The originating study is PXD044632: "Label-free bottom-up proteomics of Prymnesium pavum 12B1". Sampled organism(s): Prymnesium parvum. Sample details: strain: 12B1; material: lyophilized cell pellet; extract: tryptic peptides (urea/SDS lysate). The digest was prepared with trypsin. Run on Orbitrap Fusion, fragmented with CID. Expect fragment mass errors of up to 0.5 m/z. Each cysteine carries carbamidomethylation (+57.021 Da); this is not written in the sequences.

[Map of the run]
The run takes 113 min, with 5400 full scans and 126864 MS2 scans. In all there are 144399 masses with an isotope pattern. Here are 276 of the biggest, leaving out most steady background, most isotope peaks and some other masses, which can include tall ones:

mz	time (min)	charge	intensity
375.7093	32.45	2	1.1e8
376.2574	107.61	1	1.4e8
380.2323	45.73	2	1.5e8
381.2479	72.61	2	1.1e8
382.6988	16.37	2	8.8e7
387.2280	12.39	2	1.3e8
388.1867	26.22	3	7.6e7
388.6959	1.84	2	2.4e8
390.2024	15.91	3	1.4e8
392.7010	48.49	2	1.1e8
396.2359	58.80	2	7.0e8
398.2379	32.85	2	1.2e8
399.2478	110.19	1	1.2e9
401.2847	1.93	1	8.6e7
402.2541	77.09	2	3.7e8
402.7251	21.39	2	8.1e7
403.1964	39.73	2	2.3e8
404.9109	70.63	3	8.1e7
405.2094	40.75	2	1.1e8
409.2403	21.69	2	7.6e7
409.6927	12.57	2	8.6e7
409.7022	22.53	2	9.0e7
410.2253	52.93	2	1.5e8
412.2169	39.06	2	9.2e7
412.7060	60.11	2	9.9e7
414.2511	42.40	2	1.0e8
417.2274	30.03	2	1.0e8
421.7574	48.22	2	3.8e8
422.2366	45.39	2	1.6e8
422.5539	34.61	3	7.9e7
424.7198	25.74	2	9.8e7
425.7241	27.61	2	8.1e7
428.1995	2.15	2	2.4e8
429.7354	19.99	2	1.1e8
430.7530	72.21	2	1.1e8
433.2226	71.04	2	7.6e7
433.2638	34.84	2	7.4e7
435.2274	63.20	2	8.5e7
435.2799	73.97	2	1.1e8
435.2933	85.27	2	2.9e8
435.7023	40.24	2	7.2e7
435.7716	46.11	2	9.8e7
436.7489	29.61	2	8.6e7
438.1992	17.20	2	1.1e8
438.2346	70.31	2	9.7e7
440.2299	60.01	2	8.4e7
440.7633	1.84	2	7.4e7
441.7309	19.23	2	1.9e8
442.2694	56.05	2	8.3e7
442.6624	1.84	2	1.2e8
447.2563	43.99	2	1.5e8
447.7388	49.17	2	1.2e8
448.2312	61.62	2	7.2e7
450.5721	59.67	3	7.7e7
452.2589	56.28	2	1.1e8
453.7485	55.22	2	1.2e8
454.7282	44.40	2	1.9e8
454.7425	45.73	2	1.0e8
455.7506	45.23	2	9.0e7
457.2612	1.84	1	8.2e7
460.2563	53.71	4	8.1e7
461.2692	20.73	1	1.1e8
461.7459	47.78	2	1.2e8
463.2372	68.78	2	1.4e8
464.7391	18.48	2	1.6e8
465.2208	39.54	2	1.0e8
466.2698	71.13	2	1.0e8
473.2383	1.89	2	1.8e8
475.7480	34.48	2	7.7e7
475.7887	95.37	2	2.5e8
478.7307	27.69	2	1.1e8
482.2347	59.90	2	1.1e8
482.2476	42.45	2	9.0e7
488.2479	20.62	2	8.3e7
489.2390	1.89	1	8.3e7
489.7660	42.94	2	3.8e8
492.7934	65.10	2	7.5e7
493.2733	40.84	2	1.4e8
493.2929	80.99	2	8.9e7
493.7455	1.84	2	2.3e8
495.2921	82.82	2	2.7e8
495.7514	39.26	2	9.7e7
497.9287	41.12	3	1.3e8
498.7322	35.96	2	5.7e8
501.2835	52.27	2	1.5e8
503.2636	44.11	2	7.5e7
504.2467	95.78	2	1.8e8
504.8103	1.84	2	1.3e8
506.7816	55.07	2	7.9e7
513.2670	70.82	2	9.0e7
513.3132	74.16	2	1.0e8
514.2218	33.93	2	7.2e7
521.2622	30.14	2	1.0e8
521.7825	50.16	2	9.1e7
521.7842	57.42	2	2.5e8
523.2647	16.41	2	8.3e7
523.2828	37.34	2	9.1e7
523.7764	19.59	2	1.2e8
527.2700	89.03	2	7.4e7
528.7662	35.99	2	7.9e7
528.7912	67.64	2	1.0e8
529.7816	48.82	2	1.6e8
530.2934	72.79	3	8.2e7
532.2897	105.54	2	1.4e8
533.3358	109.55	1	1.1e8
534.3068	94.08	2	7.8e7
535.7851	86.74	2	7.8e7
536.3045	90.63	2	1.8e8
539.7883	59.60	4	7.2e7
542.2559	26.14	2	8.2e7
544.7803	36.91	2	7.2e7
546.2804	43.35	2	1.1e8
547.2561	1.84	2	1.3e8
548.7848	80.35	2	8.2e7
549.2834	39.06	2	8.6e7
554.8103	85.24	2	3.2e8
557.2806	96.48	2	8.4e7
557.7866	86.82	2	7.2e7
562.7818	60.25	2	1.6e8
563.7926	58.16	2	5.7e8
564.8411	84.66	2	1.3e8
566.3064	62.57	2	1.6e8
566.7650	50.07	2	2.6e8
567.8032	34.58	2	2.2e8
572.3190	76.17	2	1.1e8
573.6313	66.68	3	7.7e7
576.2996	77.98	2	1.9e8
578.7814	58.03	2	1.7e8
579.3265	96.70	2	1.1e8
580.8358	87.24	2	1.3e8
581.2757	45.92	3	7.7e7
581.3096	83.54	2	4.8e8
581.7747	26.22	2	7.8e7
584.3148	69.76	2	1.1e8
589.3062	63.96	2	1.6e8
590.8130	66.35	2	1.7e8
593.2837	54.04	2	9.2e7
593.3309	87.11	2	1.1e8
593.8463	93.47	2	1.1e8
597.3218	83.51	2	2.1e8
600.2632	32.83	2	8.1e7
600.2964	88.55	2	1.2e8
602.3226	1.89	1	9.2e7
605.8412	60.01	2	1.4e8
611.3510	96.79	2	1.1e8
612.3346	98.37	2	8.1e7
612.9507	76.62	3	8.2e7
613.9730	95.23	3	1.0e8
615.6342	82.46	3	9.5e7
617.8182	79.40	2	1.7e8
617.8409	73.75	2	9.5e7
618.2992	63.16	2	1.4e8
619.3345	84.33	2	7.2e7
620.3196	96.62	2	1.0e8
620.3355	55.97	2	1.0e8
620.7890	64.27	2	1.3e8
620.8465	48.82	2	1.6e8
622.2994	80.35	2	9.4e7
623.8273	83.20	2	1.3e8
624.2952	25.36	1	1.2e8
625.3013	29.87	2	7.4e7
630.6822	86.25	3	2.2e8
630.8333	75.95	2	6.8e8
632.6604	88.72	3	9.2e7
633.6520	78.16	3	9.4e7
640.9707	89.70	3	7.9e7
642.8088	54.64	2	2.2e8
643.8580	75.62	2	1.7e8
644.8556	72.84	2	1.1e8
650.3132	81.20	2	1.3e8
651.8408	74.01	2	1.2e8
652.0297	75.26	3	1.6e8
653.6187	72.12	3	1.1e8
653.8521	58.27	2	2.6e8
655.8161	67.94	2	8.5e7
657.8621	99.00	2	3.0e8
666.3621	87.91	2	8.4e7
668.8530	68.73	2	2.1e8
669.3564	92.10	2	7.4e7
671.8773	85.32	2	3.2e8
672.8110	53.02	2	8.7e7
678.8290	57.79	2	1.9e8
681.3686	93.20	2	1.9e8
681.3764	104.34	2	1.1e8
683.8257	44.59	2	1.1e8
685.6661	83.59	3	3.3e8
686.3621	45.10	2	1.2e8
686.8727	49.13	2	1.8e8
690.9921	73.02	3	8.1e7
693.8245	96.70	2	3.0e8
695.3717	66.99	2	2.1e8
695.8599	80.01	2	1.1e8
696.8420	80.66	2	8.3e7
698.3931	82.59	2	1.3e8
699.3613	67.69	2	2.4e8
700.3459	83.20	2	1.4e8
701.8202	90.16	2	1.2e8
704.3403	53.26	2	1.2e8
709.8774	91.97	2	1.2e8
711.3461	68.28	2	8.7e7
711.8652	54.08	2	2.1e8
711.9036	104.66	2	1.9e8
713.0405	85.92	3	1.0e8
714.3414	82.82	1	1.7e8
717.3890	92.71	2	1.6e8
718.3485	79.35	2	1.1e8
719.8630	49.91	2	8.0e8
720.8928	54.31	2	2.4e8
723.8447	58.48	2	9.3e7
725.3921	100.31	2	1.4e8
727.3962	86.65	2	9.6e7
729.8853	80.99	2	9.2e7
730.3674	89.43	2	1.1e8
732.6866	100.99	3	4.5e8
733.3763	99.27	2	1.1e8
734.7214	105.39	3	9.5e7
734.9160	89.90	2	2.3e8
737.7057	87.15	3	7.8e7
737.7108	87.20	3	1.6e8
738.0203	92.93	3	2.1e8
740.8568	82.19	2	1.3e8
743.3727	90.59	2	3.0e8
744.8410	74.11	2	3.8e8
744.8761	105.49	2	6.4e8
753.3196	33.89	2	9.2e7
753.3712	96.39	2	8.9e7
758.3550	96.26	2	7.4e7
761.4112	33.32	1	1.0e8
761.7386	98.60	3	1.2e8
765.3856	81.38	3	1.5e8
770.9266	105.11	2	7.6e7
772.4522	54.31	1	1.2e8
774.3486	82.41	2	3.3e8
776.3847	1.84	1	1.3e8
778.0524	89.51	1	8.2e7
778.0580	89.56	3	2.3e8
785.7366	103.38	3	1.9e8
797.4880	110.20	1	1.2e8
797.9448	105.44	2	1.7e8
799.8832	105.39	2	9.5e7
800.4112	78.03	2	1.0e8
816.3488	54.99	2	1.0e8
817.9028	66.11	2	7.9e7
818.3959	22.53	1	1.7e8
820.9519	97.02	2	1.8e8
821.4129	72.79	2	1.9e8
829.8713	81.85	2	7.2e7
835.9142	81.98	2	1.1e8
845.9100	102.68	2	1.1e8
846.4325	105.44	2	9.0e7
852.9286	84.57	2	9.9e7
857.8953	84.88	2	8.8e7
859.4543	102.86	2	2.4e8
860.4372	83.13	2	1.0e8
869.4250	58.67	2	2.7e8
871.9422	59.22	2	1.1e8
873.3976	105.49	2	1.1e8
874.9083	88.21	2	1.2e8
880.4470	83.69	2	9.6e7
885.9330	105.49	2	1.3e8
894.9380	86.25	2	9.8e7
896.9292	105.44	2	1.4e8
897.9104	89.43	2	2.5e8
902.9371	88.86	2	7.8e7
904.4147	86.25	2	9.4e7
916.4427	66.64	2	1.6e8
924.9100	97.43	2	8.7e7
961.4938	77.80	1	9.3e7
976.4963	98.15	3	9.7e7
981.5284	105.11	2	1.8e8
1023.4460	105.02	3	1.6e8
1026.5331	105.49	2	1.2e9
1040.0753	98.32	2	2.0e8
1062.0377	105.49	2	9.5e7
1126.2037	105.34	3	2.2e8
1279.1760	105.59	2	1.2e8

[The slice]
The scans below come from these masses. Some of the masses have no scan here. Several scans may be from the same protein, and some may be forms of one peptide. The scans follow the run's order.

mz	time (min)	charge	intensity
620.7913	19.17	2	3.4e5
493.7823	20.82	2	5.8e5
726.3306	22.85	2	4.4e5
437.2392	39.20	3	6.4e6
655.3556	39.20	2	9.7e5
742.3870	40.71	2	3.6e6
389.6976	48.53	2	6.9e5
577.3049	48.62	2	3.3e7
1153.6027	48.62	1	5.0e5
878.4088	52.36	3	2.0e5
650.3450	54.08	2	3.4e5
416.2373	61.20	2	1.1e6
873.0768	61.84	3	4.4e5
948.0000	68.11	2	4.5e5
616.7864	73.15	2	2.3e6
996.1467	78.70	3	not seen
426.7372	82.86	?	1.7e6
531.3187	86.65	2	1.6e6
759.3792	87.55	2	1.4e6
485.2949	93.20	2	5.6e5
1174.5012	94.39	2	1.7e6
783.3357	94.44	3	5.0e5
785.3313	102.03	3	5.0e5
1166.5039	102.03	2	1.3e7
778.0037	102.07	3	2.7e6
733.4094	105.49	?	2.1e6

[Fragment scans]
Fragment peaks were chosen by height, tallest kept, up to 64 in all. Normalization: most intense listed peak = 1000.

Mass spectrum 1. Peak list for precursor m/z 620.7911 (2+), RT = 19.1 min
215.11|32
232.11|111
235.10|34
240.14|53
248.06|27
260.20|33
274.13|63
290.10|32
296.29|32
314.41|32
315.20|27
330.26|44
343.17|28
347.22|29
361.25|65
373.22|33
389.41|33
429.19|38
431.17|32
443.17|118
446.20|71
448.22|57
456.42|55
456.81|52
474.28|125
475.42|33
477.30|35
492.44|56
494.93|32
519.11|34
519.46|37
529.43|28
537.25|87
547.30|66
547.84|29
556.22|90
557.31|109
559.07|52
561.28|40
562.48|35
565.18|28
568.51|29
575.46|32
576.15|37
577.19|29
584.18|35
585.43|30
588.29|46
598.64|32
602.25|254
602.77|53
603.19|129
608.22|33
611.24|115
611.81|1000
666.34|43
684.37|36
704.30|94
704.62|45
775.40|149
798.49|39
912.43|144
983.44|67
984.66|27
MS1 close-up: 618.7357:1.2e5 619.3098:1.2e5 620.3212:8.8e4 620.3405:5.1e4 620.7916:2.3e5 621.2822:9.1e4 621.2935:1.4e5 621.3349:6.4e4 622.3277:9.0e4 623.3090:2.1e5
Peptide call: EQAHAFNPNGR [secure, 99%]
Protein: Uncharacterized protein (AB1Y20_014834, A0AB34JZL4)
Annotated peaks:
y2-NH3+: 215.11
y2+: 232.11
b2-H2O+: 240.14
y4+: 443.17
b4-H2O+: 448.22
b5-H2O+: 519.11
b5+: 537.25
y10++: 556.22
y5+: 557.31
prec-H2O++: 611.81
b6-H2O+: 666.34
b6+: 684.37
y6+: 704.30
y7+: 775.40
y8+: 912.43
y9+: 983.44

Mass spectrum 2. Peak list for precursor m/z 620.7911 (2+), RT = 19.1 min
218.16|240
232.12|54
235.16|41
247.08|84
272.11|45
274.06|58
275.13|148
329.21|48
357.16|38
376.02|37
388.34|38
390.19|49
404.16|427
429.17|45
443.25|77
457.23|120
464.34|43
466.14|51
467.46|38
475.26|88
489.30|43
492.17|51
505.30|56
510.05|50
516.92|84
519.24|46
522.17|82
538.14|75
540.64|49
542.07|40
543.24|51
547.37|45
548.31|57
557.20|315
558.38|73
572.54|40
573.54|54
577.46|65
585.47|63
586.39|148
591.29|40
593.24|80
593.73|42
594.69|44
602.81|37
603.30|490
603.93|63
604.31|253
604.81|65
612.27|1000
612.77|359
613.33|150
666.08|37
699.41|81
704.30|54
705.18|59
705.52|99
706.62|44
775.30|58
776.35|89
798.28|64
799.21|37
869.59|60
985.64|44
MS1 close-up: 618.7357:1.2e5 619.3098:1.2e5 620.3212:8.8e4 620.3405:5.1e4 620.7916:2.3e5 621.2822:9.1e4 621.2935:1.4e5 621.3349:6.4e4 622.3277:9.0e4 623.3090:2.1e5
The same precursor as scan 1 and at about the same time. The peaks in common include scan 1's y2+, y4+, y5+, y6+ and y7+.
Peptide call: EQAHAFNPNGR [secure, 99%]
Protein: Uncharacterized protein (AB1Y20_014834, A0AB34JZL4)
Annotated peaks:
y2+: 232.12
y4+: 443.25
b4+: 466.14
b5-H2O+: 519.24
y5+: 557.20
y5+ 13C: 558.38
prec-NH3++: 612.77
y6+: 704.30
y7+: 775.30
b7+: 798.28
b7+ 13C: 799.21

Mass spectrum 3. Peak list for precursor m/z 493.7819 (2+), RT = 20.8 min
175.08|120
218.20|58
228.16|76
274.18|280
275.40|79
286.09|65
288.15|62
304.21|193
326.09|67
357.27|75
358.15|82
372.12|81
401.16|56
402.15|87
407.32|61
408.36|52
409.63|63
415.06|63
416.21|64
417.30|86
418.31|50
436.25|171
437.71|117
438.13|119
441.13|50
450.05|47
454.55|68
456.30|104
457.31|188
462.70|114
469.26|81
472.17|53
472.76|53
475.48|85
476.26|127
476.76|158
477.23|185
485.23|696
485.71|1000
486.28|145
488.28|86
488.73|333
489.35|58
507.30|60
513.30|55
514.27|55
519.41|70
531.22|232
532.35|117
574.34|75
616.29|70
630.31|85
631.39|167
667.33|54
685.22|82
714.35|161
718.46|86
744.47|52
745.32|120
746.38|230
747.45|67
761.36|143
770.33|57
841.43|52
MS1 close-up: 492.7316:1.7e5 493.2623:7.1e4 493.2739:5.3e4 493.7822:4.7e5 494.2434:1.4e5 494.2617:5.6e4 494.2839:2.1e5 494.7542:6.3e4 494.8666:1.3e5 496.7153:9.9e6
Peptide call: unknown

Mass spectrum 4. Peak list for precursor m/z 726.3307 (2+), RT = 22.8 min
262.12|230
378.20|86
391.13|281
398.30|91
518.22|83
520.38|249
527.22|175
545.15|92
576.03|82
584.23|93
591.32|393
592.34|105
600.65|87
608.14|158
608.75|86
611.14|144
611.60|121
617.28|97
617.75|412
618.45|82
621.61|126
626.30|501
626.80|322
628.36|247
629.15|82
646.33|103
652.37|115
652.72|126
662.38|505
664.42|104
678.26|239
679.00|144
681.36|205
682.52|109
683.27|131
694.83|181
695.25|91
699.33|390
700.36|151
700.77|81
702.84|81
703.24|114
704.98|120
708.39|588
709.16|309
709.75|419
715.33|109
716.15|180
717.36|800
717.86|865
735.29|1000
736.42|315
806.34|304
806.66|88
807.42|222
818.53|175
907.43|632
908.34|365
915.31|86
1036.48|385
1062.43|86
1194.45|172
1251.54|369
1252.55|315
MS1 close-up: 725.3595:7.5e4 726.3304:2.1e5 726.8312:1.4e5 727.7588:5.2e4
Peptide call: TVGGTETAGSAEESR [secure, 99%]
Protein: Uncharacterized protein (AB1Y20_002066, A0AB34J9B3)
Annotated peaks:
y2+: 262.12
y3+: 391.13
y4+: 520.38
b6-H2O+: 527.22
b6+: 545.15
y5+: 591.32
y5+ 13C: 592.34
y13++: 626.30
b7-H2O+: 628.36
b7+: 646.33
y6+: 678.26
b8-H2O+: 699.33
b8-H2O+ 13C: 700.36
y7+: 735.29
y7+ 13C: 736.42
y8+: 806.34
y9+: 907.43
y9+ 13C: 908.34
y10+: 1036.48
y12+: 1194.45
y13+: 1251.54
y13+ 13C: 1252.55

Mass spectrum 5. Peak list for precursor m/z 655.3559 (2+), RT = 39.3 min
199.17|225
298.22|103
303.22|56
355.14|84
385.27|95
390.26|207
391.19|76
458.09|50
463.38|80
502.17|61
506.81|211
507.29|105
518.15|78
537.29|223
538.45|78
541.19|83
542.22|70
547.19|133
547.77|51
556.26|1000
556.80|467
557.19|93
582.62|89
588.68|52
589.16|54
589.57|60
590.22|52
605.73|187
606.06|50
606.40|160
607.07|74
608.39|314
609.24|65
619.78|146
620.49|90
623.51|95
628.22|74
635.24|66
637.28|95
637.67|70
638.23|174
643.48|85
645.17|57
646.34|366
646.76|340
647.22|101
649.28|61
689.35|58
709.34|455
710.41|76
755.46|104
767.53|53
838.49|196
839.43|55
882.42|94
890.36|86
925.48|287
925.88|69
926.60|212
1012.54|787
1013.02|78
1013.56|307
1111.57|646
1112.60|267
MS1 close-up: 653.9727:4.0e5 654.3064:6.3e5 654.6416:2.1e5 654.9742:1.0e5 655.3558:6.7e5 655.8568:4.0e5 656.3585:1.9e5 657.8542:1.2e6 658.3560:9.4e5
Peptide call: VVVSSETAFSKR [secure, 99%]
Protein: Large ribosomal subunit protein eL22 (AB1Y20_017734, A0AB34JNE2)
Annotated peaks:
b2+: 199.17
b3+: 298.22
y2+: 303.22
y6++: 355.14
b4+: 385.27
y3+: 390.26
y3+ 13C: 391.19
y8++: 463.38
y9++: 506.81
y4+: 537.29
y4+ 13C: 538.45
y10++: 556.26
y11++: 605.73
y5+: 608.39
y5+ 13C: 609.24
prec-H2O++: 646.34
y6+: 709.34
y6+ 13C: 710.41
b8-H2O+: 755.46
y7+: 838.49
y7+ 13C: 839.43
y8+: 925.48
y9+: 1012.54
y10+: 1111.57
y10+ 13C: 1112.60

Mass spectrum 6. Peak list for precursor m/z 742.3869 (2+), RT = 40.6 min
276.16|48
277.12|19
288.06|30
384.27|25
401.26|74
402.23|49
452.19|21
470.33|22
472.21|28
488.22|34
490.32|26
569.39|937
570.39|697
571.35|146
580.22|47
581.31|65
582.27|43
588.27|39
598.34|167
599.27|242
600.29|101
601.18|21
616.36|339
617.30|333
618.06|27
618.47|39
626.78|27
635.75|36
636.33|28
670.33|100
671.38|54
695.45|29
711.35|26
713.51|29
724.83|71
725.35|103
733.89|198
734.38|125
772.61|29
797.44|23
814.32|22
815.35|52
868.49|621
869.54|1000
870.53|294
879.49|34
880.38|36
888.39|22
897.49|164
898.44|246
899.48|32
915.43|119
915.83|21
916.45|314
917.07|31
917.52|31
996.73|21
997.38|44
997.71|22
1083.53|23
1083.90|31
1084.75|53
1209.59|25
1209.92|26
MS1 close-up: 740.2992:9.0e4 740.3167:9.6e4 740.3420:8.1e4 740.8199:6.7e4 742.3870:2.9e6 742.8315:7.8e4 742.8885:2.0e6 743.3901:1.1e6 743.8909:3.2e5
Peptide call: LTGESQPTTPPVTR [secure, 99%]
Protein: Uncharacterized protein (AB1Y20_014834, A0AB34JZL4)
Annotated peaks:
y2+: 276.16
b4+: 401.26
b5-H2O+: 470.33
y4+: 472.21
b5+: 488.22
y5+: 569.39
a6+: 588.27
b6-H2O+: 598.34
b6-NH3+: 599.27
b6-NH3+ 13C: 600.29
b6+: 616.36
y6+: 670.33
y6+ 13C: 671.38
b7-H2O+: 695.45
b7+: 713.51
b8-NH3+: 797.44
b8+: 814.32
y8+: 868.49
b9-H2O+: 897.49
b9-NH3+: 898.44
b9-NH3+ 13C: 899.48
b9+: 915.43
y10+: 1083.53

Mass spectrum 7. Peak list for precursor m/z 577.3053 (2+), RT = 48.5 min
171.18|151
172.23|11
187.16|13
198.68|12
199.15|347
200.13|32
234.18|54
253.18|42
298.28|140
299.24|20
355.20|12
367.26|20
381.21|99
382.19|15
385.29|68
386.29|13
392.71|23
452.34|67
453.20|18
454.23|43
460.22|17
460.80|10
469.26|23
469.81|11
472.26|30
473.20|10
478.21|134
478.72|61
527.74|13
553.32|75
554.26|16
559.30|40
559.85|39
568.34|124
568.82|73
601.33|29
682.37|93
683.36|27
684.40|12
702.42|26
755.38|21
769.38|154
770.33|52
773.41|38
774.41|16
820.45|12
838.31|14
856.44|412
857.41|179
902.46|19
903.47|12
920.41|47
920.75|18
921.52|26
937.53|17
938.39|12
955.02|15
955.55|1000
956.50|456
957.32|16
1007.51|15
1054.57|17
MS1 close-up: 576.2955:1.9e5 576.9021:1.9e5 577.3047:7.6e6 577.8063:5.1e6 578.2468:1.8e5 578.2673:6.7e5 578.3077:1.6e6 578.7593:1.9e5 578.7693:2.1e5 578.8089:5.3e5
Compared with scan 5, the neutral mass is about 156.10 Da lighter. The peaks in common include scan 5's b2+, b3+ and b4+. Shifted by that mass: that scan's y3+ to 234.18 (y2+ here), y4+ to 381.21 (y3+ here), y5+ to 452.34 (y4+ here), y6+ to 553.32 (y5+ here), y7+ to 682.37 (y6+ here).
Peptide call: VVVSSETAFSK [secure, 99%]
Protein: Large ribosomal subunit protein eL22 (AB1Y20_017734, A0AB34JNE2)
Annotated peaks:
a2+: 171.18
b2+: 199.15
y2+: 234.18
b3+: 298.28
y3+: 381.21
y3+ 13C: 382.19
b4+: 385.29
b4+ 13C: 386.29
y4+: 452.34
y4+ 13C: 453.20
b5-H2O+: 454.23
y9-H2O++: 469.26
b5+: 472.26
b5+ 13C: 473.20
y9++: 478.21
y5+: 553.32
y5+ 13C: 554.26
prec-H2O++: 568.34
b6+: 601.33
y6+: 682.37
y6+ 13C: 683.36
b7+: 702.42
b8-H2O+: 755.38
y7+: 769.38
y7+ 13C: 770.33
b8+: 773.41
b8+ 13C: 774.41
y8+: 856.44
y8+ 13C: 857.41
b9+: 920.41
y9+: 955.55
y9+ 13C: 956.50

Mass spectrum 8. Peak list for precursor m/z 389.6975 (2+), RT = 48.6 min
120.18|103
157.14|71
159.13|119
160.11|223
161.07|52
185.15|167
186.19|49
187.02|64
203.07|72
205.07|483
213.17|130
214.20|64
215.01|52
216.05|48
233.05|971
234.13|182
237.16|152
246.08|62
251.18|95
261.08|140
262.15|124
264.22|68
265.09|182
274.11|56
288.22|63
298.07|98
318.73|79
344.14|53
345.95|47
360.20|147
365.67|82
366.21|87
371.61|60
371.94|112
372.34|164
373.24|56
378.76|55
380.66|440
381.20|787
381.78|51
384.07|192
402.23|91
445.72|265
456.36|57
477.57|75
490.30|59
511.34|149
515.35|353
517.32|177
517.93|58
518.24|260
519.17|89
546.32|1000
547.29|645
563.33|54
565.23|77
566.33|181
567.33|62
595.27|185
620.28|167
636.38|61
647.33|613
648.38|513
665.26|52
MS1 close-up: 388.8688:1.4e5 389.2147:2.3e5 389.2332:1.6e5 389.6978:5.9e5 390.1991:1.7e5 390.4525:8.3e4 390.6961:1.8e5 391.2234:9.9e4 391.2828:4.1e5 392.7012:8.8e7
Peptide call: unassigned

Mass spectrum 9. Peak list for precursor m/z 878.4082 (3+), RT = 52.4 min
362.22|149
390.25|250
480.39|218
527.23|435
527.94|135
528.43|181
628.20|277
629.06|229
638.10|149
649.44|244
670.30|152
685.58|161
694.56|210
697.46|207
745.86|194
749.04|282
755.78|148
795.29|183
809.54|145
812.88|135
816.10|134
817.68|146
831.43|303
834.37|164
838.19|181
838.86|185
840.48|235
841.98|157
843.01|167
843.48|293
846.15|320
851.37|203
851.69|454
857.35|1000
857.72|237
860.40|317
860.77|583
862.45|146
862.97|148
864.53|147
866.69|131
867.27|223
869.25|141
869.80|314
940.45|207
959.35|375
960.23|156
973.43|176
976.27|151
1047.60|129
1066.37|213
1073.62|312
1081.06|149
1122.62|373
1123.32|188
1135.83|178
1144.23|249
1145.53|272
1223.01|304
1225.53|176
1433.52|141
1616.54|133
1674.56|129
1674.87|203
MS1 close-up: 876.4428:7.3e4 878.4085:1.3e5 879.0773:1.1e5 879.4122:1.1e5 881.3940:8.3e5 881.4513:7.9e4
Peptide call: [Acetyl]-M[Oxidation]LSPGKEEVDNSSQNPPHTPASPR [probable, 90%]
Protein: FCP1 homology domain-containing protein (AB1Y20_010666, A0AB34IS25)
Annotated peaks:
a3+: 362.22
b3+: 390.25
y9++: 480.39
y5+: 527.23
y6+: 628.20
y14++: 745.86
b15++: 838.19
y16-H2O++: 843.48
y8+: 862.45
y9+: 959.35
y9+ 13C: 960.23
y10+: 1073.62
y21++: 1122.62
b10+: 1144.23
y23++: 1223.01
b15+: 1674.56

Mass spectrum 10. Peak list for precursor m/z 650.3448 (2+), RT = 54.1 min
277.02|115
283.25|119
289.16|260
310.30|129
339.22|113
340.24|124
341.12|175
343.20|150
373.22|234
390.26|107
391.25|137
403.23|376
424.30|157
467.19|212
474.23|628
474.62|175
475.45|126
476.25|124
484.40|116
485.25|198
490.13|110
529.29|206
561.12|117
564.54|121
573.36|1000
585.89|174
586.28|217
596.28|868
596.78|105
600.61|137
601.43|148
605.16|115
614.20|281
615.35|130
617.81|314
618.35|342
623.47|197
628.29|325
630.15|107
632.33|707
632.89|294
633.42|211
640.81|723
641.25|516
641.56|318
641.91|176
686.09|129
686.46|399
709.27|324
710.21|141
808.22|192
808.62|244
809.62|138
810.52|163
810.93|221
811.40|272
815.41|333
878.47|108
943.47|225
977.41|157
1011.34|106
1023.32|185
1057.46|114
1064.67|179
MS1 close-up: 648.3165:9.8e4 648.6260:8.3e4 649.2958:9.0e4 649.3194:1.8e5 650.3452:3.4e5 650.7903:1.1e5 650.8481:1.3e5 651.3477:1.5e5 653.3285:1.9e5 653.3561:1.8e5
Peptide call: ELNQEIVANAAK [secure, 99%]
Protein: a variant or close relative of Cilia- and flagella-associated protein 58 central coiled coil domain-containing protein (AB1Y20_021078, A0AB34JHQ0)
Annotated peaks:
y3+: 289.16
b3-H2O+: 339.22
y4+: 403.23
b4-H2O+: 467.19
y5+: 474.23
b4+: 485.25
y10++: 529.29
y6+: 573.36
y11++: 585.89
a5+: 586.28
b5-H2O+: 596.28
b5+: 614.20
b5+ 13C: 615.35
prec-H2O++: 641.25
y7+: 686.46
b6-H2O+: 709.27
b6-H2O+ 13C: 710.21
y8+: 815.41
y9+: 943.47
y10+: 1057.46

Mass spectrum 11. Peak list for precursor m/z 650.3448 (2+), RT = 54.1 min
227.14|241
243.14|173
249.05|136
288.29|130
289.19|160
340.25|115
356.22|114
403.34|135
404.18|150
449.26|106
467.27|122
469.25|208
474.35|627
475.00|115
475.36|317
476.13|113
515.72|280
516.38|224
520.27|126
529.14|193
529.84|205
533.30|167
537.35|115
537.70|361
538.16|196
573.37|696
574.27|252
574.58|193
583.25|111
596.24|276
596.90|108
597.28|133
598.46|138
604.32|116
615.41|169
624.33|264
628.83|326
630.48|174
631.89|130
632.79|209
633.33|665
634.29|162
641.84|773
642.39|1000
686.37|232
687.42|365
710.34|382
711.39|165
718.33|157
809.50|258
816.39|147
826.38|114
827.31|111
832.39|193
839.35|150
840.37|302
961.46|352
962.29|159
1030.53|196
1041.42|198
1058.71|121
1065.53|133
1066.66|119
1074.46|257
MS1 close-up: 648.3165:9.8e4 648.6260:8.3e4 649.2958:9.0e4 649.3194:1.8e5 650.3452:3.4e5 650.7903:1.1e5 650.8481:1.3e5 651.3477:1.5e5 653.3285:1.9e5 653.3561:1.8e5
The same precursor as scan 10 and at about the same time. Shared peaks include that scan's y3+, y4+, y5+, y6+ and y7+.
Peptide call: ELNQEIVANAAK [secure, 99%]
Protein: a variant or close relative of Cilia- and flagella-associated protein 58 central coiled coil domain-containing protein (AB1Y20_021078, A0AB34JHQ0)
Annotated peaks:
b2+: 243.14
y3+: 289.19
b3-NH3+: 340.25
y4+: 403.34
b4-H2O+: 467.27
y5+: 474.35
y6+: 573.37
y6+ 13C: 574.27
b5-H2O+: 596.24
prec-H2O++: 641.84
y7+: 686.37
b6-NH3+: 710.34
b6-NH3+ 13C: 711.39
b7-NH3+: 809.50
b7+: 826.38
b10-NH3+: 1065.53

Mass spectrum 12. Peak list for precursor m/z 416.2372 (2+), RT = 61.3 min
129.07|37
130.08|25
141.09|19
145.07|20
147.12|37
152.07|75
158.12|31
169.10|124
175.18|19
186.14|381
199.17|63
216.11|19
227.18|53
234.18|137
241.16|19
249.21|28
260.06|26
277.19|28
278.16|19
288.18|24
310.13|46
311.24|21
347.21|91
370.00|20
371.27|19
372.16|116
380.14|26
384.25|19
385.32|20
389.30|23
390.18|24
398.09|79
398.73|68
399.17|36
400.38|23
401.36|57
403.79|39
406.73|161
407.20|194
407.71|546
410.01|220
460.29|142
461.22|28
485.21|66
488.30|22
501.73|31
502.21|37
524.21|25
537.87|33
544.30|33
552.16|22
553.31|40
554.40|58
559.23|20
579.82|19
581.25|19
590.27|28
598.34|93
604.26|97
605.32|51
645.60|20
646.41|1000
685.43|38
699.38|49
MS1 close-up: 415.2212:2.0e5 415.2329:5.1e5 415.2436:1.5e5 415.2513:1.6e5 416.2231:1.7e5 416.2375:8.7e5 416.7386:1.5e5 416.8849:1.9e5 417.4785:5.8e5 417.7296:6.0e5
Peptide call: GQWILSK [favoured, 80%]
Protein: Uncharacterized protein (AB1Y20_014834, A0AB34JZL4), if the peptide is right
Annotated peaks:
y1-H2O+: 129.07
y1+: 147.12
a2+: 158.12
b2-NH3+: 169.10
b2+: 186.14
y2+: 234.18
y3+: 347.21
b3+: 372.16
prec-H2O++: 407.71
y4+: 460.29
y4+ 13C: 461.22
b4+: 485.21
b5+: 598.34
y5+: 646.41
b6+: 685.43

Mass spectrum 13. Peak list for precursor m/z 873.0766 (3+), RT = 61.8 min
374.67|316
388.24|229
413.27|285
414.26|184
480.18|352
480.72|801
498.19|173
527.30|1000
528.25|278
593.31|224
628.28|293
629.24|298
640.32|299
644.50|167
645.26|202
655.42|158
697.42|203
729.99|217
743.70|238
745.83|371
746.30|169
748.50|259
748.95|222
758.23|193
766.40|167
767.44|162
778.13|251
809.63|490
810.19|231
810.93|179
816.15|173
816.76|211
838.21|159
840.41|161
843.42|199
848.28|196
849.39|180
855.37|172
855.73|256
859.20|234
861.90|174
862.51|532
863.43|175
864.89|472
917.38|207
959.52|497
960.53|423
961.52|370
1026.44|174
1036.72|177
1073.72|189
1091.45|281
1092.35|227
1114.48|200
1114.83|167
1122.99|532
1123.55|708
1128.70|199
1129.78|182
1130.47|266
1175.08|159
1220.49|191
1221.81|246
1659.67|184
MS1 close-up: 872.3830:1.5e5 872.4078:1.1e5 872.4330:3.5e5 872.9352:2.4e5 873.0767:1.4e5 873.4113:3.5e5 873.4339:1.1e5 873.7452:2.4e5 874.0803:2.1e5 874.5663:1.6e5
Compared with scan 9, the neutral mass is about 15.99 Da lighter. Shared peaks include that scan's y5+, y6+, y8+, y9+, y9++, y14++ and y21++.
Peptide call: [Acetyl]-MLSPGKEEVDNSSQNPPHTPASPR [secure, 99%]
Protein: FCP1 homology domain-containing protein (AB1Y20_010666, A0AB34IS25)
Annotated peaks:
y4-NH3+: 413.27
y9++: 480.72
y5+: 527.30
y6+: 628.28
y12++: 645.26
y14++: 745.83
y21+++: 748.95
y16-H2O++: 843.42
y8+: 862.51
y8+ 13C: 863.43
y9+: 959.52
y21++: 1122.99
b21++: 1130.47

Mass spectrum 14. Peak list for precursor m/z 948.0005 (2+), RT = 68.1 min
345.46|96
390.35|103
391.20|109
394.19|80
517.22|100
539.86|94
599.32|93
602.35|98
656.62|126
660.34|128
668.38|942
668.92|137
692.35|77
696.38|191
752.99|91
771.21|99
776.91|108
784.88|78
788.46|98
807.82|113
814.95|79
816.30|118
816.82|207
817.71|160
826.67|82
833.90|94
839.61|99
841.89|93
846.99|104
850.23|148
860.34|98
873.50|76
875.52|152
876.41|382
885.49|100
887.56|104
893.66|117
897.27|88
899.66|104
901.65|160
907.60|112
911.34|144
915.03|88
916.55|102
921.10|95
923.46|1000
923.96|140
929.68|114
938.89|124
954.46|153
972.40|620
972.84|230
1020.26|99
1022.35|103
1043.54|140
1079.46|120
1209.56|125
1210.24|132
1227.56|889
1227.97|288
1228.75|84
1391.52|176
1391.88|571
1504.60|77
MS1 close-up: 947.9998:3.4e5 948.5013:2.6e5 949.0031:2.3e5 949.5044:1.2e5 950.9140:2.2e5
Peptide call: VYQLPSQGVPSAPPAQQK [probable, 90%]
Protein: FCP1 homology domain-containing protein (AB1Y20_010666, A0AB34IS25)
Annotated peaks:
b3+: 391.20
a6+: 660.34
y6+: 668.38
y14++: 696.38
y15++: 752.99
a7+: 788.46
b7+: 816.30
y8+: 826.67
b8+: 873.50
y9+: 923.46
prec-H2O++: 938.89
b9-H2O+: 954.46
b9+: 972.40
y11+: 1079.46
b12-H2O+: 1209.56
b12+: 1227.56
y14+: 1391.88
y15+: 1504.60

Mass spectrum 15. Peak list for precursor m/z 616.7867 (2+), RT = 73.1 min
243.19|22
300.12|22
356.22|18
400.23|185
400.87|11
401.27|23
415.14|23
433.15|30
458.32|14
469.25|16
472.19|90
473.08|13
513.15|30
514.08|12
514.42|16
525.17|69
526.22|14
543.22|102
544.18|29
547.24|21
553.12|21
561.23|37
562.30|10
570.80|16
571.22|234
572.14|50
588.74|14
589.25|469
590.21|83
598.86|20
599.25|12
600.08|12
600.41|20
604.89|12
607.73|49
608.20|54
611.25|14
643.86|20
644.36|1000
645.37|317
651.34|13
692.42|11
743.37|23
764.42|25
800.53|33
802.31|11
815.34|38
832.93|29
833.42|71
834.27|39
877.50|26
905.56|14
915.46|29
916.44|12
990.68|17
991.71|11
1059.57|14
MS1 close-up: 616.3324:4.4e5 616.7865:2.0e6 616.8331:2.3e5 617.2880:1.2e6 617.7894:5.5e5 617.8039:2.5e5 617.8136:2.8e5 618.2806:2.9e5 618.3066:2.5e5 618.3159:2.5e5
Peptide call: EGMDGVPFPQR [secure, 99%]
Protein: Uncharacterized protein (AB1Y20_014834, A0AB34JZL4)
Annotated peaks:
b3-H2O+: 300.12
y3+: 400.23
b4-H2O+: 415.14
b4+: 433.15
b5-H2O+: 472.19
b5-H2O+ 13C: 473.08
y10-H2O++: 543.22
y4+: 547.24
a6+: 561.23
b6-H2O+: 571.22
b6-H2O+ 13C: 572.14
b6+: 589.25
b6+ 13C: 590.21
prec-H2O++: 607.73
y5+: 644.36
y5+ 13C: 645.37
y6+: 743.37
y7+: 800.53
b8-H2O+: 815.34
b8+: 833.42
b8+ 13C: 834.27
y8+: 915.46
y8+ 13C: 916.44

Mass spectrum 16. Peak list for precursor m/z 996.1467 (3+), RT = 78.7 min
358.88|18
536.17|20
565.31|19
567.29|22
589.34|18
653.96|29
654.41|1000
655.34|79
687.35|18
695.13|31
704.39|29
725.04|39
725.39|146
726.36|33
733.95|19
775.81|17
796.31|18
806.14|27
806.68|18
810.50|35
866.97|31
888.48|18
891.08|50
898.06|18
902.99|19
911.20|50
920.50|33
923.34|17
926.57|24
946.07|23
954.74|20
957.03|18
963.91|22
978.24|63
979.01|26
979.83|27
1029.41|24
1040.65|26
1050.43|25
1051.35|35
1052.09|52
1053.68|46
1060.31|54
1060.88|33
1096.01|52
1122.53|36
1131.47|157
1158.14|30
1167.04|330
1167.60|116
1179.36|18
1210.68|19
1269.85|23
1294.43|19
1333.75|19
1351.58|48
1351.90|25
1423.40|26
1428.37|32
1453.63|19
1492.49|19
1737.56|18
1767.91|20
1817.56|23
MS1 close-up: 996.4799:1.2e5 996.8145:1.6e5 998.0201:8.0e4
Peptide call: AADGVAENESPPAAAAPEAEVTAAAAPPTSPR [uncertain, 60%]
Protein: FCP1 homology domain-containing protein (AB1Y20_010666, A0AB34IS25), if the peptide is right
Annotated peaks:
y6+: 654.41
y6+ 13C: 655.34
y7+: 725.39
y7+ 13C: 726.36
y10-H2O+: 920.50
b24++: 1096.01
b25-H2O++: 1122.53
b25++: 1131.47
b26-H2O++: 1158.14
b26++: 1167.04
b15+: 1351.58

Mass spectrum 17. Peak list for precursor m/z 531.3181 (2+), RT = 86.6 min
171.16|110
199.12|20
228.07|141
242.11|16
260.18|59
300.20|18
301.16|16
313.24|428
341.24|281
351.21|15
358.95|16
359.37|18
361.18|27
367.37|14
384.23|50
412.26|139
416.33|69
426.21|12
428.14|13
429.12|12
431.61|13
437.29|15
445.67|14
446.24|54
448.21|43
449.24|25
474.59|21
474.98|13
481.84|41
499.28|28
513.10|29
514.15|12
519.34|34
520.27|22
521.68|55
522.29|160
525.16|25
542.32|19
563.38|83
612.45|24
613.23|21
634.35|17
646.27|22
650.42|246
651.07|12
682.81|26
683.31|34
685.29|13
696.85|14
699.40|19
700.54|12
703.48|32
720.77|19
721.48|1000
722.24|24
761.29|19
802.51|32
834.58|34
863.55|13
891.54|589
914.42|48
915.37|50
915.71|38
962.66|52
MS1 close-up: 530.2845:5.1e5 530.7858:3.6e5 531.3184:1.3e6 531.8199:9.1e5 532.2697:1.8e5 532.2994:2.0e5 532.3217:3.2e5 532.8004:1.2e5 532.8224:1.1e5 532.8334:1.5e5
Peptide call: VAGIASFGVLK [secure, 99%]
Protein: Uncharacterized protein (AB1Y20_010746, A0AB34ITN7)
Annotated peaks:
b2+: 171.16
b3+: 228.07
y2+: 260.18
a4+: 313.24
b4+: 341.24
b5+: 412.26
y4+: 416.33
y10++: 481.84
b6+: 499.28
prec-H2O++: 522.29
y5+: 563.38
b7+: 646.27
y6+: 650.42
y7+: 721.48
b9+: 802.51
y8+: 834.58
y9+: 891.54
b10+: 915.71
y10+: 962.66

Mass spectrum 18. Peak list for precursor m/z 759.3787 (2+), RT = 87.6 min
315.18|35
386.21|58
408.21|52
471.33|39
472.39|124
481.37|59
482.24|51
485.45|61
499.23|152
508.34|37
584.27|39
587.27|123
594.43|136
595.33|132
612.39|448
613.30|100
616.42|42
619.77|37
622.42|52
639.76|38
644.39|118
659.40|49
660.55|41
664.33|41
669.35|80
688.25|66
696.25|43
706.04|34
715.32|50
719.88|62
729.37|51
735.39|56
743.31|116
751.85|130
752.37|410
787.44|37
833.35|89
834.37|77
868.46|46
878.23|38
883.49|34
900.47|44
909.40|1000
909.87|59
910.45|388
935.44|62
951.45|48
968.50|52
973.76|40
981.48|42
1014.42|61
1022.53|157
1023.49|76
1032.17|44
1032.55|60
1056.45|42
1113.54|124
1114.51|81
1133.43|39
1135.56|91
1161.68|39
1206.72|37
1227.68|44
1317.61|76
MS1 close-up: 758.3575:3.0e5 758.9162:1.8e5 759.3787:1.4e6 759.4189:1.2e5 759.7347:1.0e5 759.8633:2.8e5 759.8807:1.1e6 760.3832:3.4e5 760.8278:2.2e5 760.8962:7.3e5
Peptide call: no confident match

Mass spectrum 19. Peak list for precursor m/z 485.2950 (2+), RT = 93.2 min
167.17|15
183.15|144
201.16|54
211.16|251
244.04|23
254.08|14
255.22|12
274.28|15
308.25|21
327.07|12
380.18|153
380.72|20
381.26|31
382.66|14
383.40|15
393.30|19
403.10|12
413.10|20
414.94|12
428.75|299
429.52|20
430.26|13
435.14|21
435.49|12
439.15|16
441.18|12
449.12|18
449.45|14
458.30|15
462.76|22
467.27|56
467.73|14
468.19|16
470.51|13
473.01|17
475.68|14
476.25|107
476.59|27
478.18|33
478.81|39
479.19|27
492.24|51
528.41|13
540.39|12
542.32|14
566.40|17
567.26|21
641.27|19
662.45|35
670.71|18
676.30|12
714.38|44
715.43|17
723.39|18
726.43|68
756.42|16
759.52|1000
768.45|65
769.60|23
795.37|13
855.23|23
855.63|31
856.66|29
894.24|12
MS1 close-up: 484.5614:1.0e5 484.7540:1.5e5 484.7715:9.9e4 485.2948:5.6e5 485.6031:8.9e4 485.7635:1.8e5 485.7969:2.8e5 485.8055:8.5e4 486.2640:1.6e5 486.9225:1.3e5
Peptide call: LPPGLGFLR [secure, 99%]
Protein: Uncharacterized protein (AB1Y20_023639, A0AB34JE98)
Annotated peaks:
a2+: 183.15
b2+: 211.16
b3+: 308.25
y7++: 380.18
y8++: 428.75
prec-H2O++: 476.25
y4+: 492.24
y6+: 662.45
y7+: 759.52

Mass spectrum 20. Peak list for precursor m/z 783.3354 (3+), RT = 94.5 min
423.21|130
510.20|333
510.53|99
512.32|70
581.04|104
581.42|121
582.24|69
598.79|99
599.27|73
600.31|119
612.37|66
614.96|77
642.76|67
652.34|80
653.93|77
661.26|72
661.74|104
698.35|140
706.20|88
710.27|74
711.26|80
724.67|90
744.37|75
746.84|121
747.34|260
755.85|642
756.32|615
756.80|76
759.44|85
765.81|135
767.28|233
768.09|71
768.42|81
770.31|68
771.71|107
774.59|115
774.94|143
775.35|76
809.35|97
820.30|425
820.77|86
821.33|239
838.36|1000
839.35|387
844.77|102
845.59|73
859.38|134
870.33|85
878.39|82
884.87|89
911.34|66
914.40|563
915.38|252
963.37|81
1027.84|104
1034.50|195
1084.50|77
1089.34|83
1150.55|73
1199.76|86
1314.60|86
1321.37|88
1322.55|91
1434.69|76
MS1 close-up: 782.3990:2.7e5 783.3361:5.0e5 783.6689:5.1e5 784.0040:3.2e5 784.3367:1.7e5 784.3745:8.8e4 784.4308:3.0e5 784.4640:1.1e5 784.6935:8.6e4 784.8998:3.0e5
Peptide call: FTVDCSQPVDDGIM[Oxidation]DAASFEK [secure, 99%]
Protein: Large ribosomal subunit protein eL22 (AB1Y20_017734, A0AB34JNE2)
Annotated peaks:
y3+: 423.21
y4+: 510.20
y5+: 581.42
y11++: 600.31
y6+: 652.34
b12++: 661.74
y13-H2O++: 698.35
b6+: 710.27
y14-H2O++: 746.84
y14++: 755.85
y7+: 767.28
y7+ 13C: 768.09
y15++ or b7-H2O+: 820.30
b7+: 838.36
b7+ 13C: 839.35
y8+: 914.40
y8+ 13C: 915.38
b18++: 963.37
b9+: 1034.50
y10+: 1084.50
y12+: 1314.60
b12+: 1321.37
b12+ 13C: 1322.55
b13+: 1434.69

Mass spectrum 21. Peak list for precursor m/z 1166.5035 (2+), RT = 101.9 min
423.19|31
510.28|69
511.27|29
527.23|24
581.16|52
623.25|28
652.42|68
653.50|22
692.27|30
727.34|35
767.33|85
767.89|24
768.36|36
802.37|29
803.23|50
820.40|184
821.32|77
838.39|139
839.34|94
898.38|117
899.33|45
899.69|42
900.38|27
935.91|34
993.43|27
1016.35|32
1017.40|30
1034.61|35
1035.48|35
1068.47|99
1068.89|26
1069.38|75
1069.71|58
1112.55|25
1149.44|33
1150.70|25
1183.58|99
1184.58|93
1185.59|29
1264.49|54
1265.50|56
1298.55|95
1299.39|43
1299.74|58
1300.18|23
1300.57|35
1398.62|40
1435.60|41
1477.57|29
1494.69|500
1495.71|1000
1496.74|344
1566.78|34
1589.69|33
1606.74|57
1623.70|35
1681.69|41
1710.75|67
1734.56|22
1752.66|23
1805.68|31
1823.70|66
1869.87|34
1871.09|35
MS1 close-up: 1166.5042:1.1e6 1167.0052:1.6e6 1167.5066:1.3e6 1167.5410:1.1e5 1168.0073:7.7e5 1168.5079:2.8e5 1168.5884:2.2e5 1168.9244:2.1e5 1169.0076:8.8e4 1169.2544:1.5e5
Compared with scan 20, the neutral mass is about 15.99 Da lighter. Shared peaks include that scan's b7+, y3+, y4+, y5+, y6+ and y7+. Moved by the same mass: scan 20's y8+ to 898.38, y10+ to 1068.47, y12+ to 1298.55.
Peptide call: FTVDCSQPVDDGIMDAASFEK [secure, 99%]
Protein: Large ribosomal subunit protein eL22 (AB1Y20_017734, A0AB34JNE2)
Annotated peaks:
y3+: 423.19
y4+: 510.28
y4+ 13C: 511.27
y5+: 581.16
b5+: 623.25
y6+: 652.42
y6+ 13C: 653.50
b6-H2O+: 692.27
y7+: 767.33
b7-H2O+: 820.40
b7+: 838.39
b7+ 13C: 839.34
y8+: 898.38
y8+ 13C: 899.33
y9-H2O+: 993.43
b9-H2O+: 1016.35
y10+: 1068.47
b10+: 1149.44
y11+: 1183.58
y11+ 13C: 1184.58
b11+: 1264.49
y12+: 1298.55
y12+ 13C: 1299.39
y14-NH3+: 1477.57
y14+: 1494.69
b17-NH3+: 1805.68
y17+: 1869.87

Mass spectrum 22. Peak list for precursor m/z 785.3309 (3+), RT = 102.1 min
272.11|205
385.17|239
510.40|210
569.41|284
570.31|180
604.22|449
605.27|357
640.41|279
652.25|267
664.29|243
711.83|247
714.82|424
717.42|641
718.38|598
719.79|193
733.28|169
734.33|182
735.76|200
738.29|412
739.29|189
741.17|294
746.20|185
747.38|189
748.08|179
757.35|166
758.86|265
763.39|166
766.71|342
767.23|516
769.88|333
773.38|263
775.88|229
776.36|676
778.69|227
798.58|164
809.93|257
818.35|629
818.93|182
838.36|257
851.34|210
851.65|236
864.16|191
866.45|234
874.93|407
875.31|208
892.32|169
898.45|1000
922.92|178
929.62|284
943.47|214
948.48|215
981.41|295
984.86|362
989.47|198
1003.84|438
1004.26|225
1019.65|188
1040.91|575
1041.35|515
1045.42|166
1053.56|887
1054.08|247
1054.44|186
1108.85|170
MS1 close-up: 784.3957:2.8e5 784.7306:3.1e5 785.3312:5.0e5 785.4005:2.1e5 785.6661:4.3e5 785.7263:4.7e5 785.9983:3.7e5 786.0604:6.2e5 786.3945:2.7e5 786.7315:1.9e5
Peptide call: FTVDCSQPVDDGIMDAASFEK + a sodium ion in place of a proton (+21.982 Da) (site open) [uncertain, 40%]
Protein: Large ribosomal subunit protein eL22 (AB1Y20_017734, A0AB34JNE2), if the peptide is right
Annotated peaks:
y6+: 652.25
b13-H2O++: 719.79
y14++: 758.86
y7+: 767.23
b7+: 838.36
b15++: 851.65
y16++: 866.45
y8+: 898.45
b17++: 922.92
y18++: 1003.84
y19++: 1053.56

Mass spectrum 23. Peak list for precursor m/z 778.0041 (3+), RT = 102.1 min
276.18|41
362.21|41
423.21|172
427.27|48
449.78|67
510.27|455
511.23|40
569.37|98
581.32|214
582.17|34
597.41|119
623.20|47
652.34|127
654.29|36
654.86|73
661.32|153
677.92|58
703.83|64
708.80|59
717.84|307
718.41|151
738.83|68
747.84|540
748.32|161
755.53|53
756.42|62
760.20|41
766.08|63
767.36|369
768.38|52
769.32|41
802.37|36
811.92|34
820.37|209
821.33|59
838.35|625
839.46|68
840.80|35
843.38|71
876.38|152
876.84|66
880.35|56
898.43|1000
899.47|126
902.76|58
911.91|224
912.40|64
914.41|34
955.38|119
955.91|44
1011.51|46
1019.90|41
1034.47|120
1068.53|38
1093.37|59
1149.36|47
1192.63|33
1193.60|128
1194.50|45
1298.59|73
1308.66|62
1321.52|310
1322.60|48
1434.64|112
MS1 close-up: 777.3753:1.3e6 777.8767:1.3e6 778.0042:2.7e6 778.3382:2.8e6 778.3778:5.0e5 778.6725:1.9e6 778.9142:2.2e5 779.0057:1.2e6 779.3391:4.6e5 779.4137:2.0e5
The same neutral mass as scan 21, in a different charge state and at about the same time. Recurring here: scan 21's y3+, y4+, y5+, y6+, y7+, y8+, y10+ and y12+.
Peptide call: FTVDCSQPVDDGIMDAASFEK [secure, 99%]
Protein: Large ribosomal subunit protein eL22 (AB1Y20_017734, A0AB34JNE2)
Annotated peaks:
y2+: 276.18
y3+: 423.21
y8++: 449.78
y4+: 510.27
y4+ 13C: 511.23
y5+: 581.32
y5+ 13C: 582.17
b5+: 623.20
y6+: 652.34
b12++: 661.32
b13-H2O++: 708.80
b13++: 717.84
y14-H2O++: 738.83
y14++: 747.84
y7+: 767.36
y7+ 13C: 768.38
y15++: 811.92
b7-H2O+: 820.37
b7+: 838.35
b7+ 13C: 839.46
b15++: 840.80
b16++: 876.38
y8-H2O+: 880.35
y8+: 898.43
y8+ 13C: 899.47
b17++: 911.91
b18++: 955.38
y9+: 1011.51
b19-H2O++: 1019.90
b9+: 1034.47
y10+: 1068.53
b10+: 1149.36
y12+: 1298.59
b12+: 1321.52
b12+ 13C: 1322.60
b13+: 1434.64

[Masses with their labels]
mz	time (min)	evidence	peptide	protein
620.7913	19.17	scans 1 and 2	EQAHAFNPNGR	Uncharacterized protein (A0AB34JZL4)
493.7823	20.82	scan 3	not assigned	-
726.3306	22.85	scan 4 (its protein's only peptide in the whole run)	TVGGTETAGSAEESR	Uncharacterized protein (A0AB34J9B3) (rests on one peptide)
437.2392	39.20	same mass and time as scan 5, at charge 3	VVVSSETAFSKR	Large ribosomal subunit protein eL22 (A0AB34JNE2)
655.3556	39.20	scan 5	VVVSSETAFSKR	Large ribosomal subunit protein eL22 (A0AB34JNE2)
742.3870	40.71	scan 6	LTGESQPTTPPVTR	Uncharacterized protein (A0AB34JZL4)
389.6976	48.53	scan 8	not assigned	-
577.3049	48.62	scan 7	VVVSSETAFSK	Large ribosomal subunit protein eL22 (A0AB34JNE2)
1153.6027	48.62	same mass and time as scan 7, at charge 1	VVVSSETAFSK	Large ribosomal subunit protein eL22 (A0AB34JNE2)
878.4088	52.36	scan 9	[Acetyl]-M[Oxidation]LSPGKEEVDNSSQNPPHTPASPR	FCP1 homology domain-containing protein (A0AB34IS25)
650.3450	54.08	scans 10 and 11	ELNQEIVANAAK	a variant or close relative of Cilia- and flagella-associated protein 58 central coiled coil domain-containing protein (A0AB34JHQ0)
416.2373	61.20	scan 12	GQWILSK (uncertain)	Uncharacterized protein (A0AB34JZL4), if the peptide is right
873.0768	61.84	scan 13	[Acetyl]-MLSPGKEEVDNSSQNPPHTPASPR	FCP1 homology domain-containing protein (A0AB34IS25)
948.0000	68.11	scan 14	VYQLPSQGVPSAPPAQQK	FCP1 homology domain-containing protein (A0AB34IS25)
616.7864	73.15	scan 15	EGMDGVPFPQR	Uncharacterized protein (A0AB34JZL4)
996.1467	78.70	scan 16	AADGVAENESPPAAAAPEAEVTAAAAPPTSPR (uncertain)	FCP1 homology domain-containing protein (A0AB34IS25), if the peptide is right
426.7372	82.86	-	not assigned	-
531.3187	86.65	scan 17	VAGIASFGVLK	Uncharacterized protein (A0AB34ITN7)
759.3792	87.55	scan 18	not assigned	-
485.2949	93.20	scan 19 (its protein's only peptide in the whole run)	LPPGLGFLR	Uncharacterized protein (A0AB34JE98) (rests on one peptide)
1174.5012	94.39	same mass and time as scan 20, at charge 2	FTVDCSQPVDDGIM[Oxidation]DAASFEK	Large ribosomal subunit protein eL22 (A0AB34JNE2)
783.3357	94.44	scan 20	FTVDCSQPVDDGIM[Oxidation]DAASFEK	Large ribosomal subunit protein eL22 (A0AB34JNE2)
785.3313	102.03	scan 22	FTVDCSQPVDDGIMDAASFEK with a sodium ion in place of a proton (+21.982 Da); the site is not settled (only a guess)	Large ribosomal subunit protein eL22 (A0AB34JNE2), if the peptide is right
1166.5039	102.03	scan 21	FTVDCSQPVDDGIMDAASFEK	Large ribosomal subunit protein eL22 (A0AB34JNE2)
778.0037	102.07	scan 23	FTVDCSQPVDDGIMDAASFEK	Large ribosomal subunit protein eL22 (A0AB34JNE2)
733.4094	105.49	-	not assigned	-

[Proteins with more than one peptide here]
- Scans 1, 2, 6 and 15: 3 peptides of Uncharacterized protein (AB1Y20_014834, A0AB34JZL4). These scans cover residues 47-57, 161-171 and 394-407 of its 478 residues. Scan 12 may belong here too.
- Scans 5, 7, 20, 21 and 23: 3 peptides of Large ribosomal subunit protein eL22 (AB1Y20_017734, A0AB34JNE2). These scans cover residues 19-39 and 67-78 of its 124 residues. Scan 22 may belong here too.
- Scans 9, 13 and 14: 2 peptides of FCP1 homology domain-containing protein (AB1Y20_010666, A0AB34IS25). These scans cover residues 1-24 and 140-157 of its 380 residues. Scan 16 may belong here too.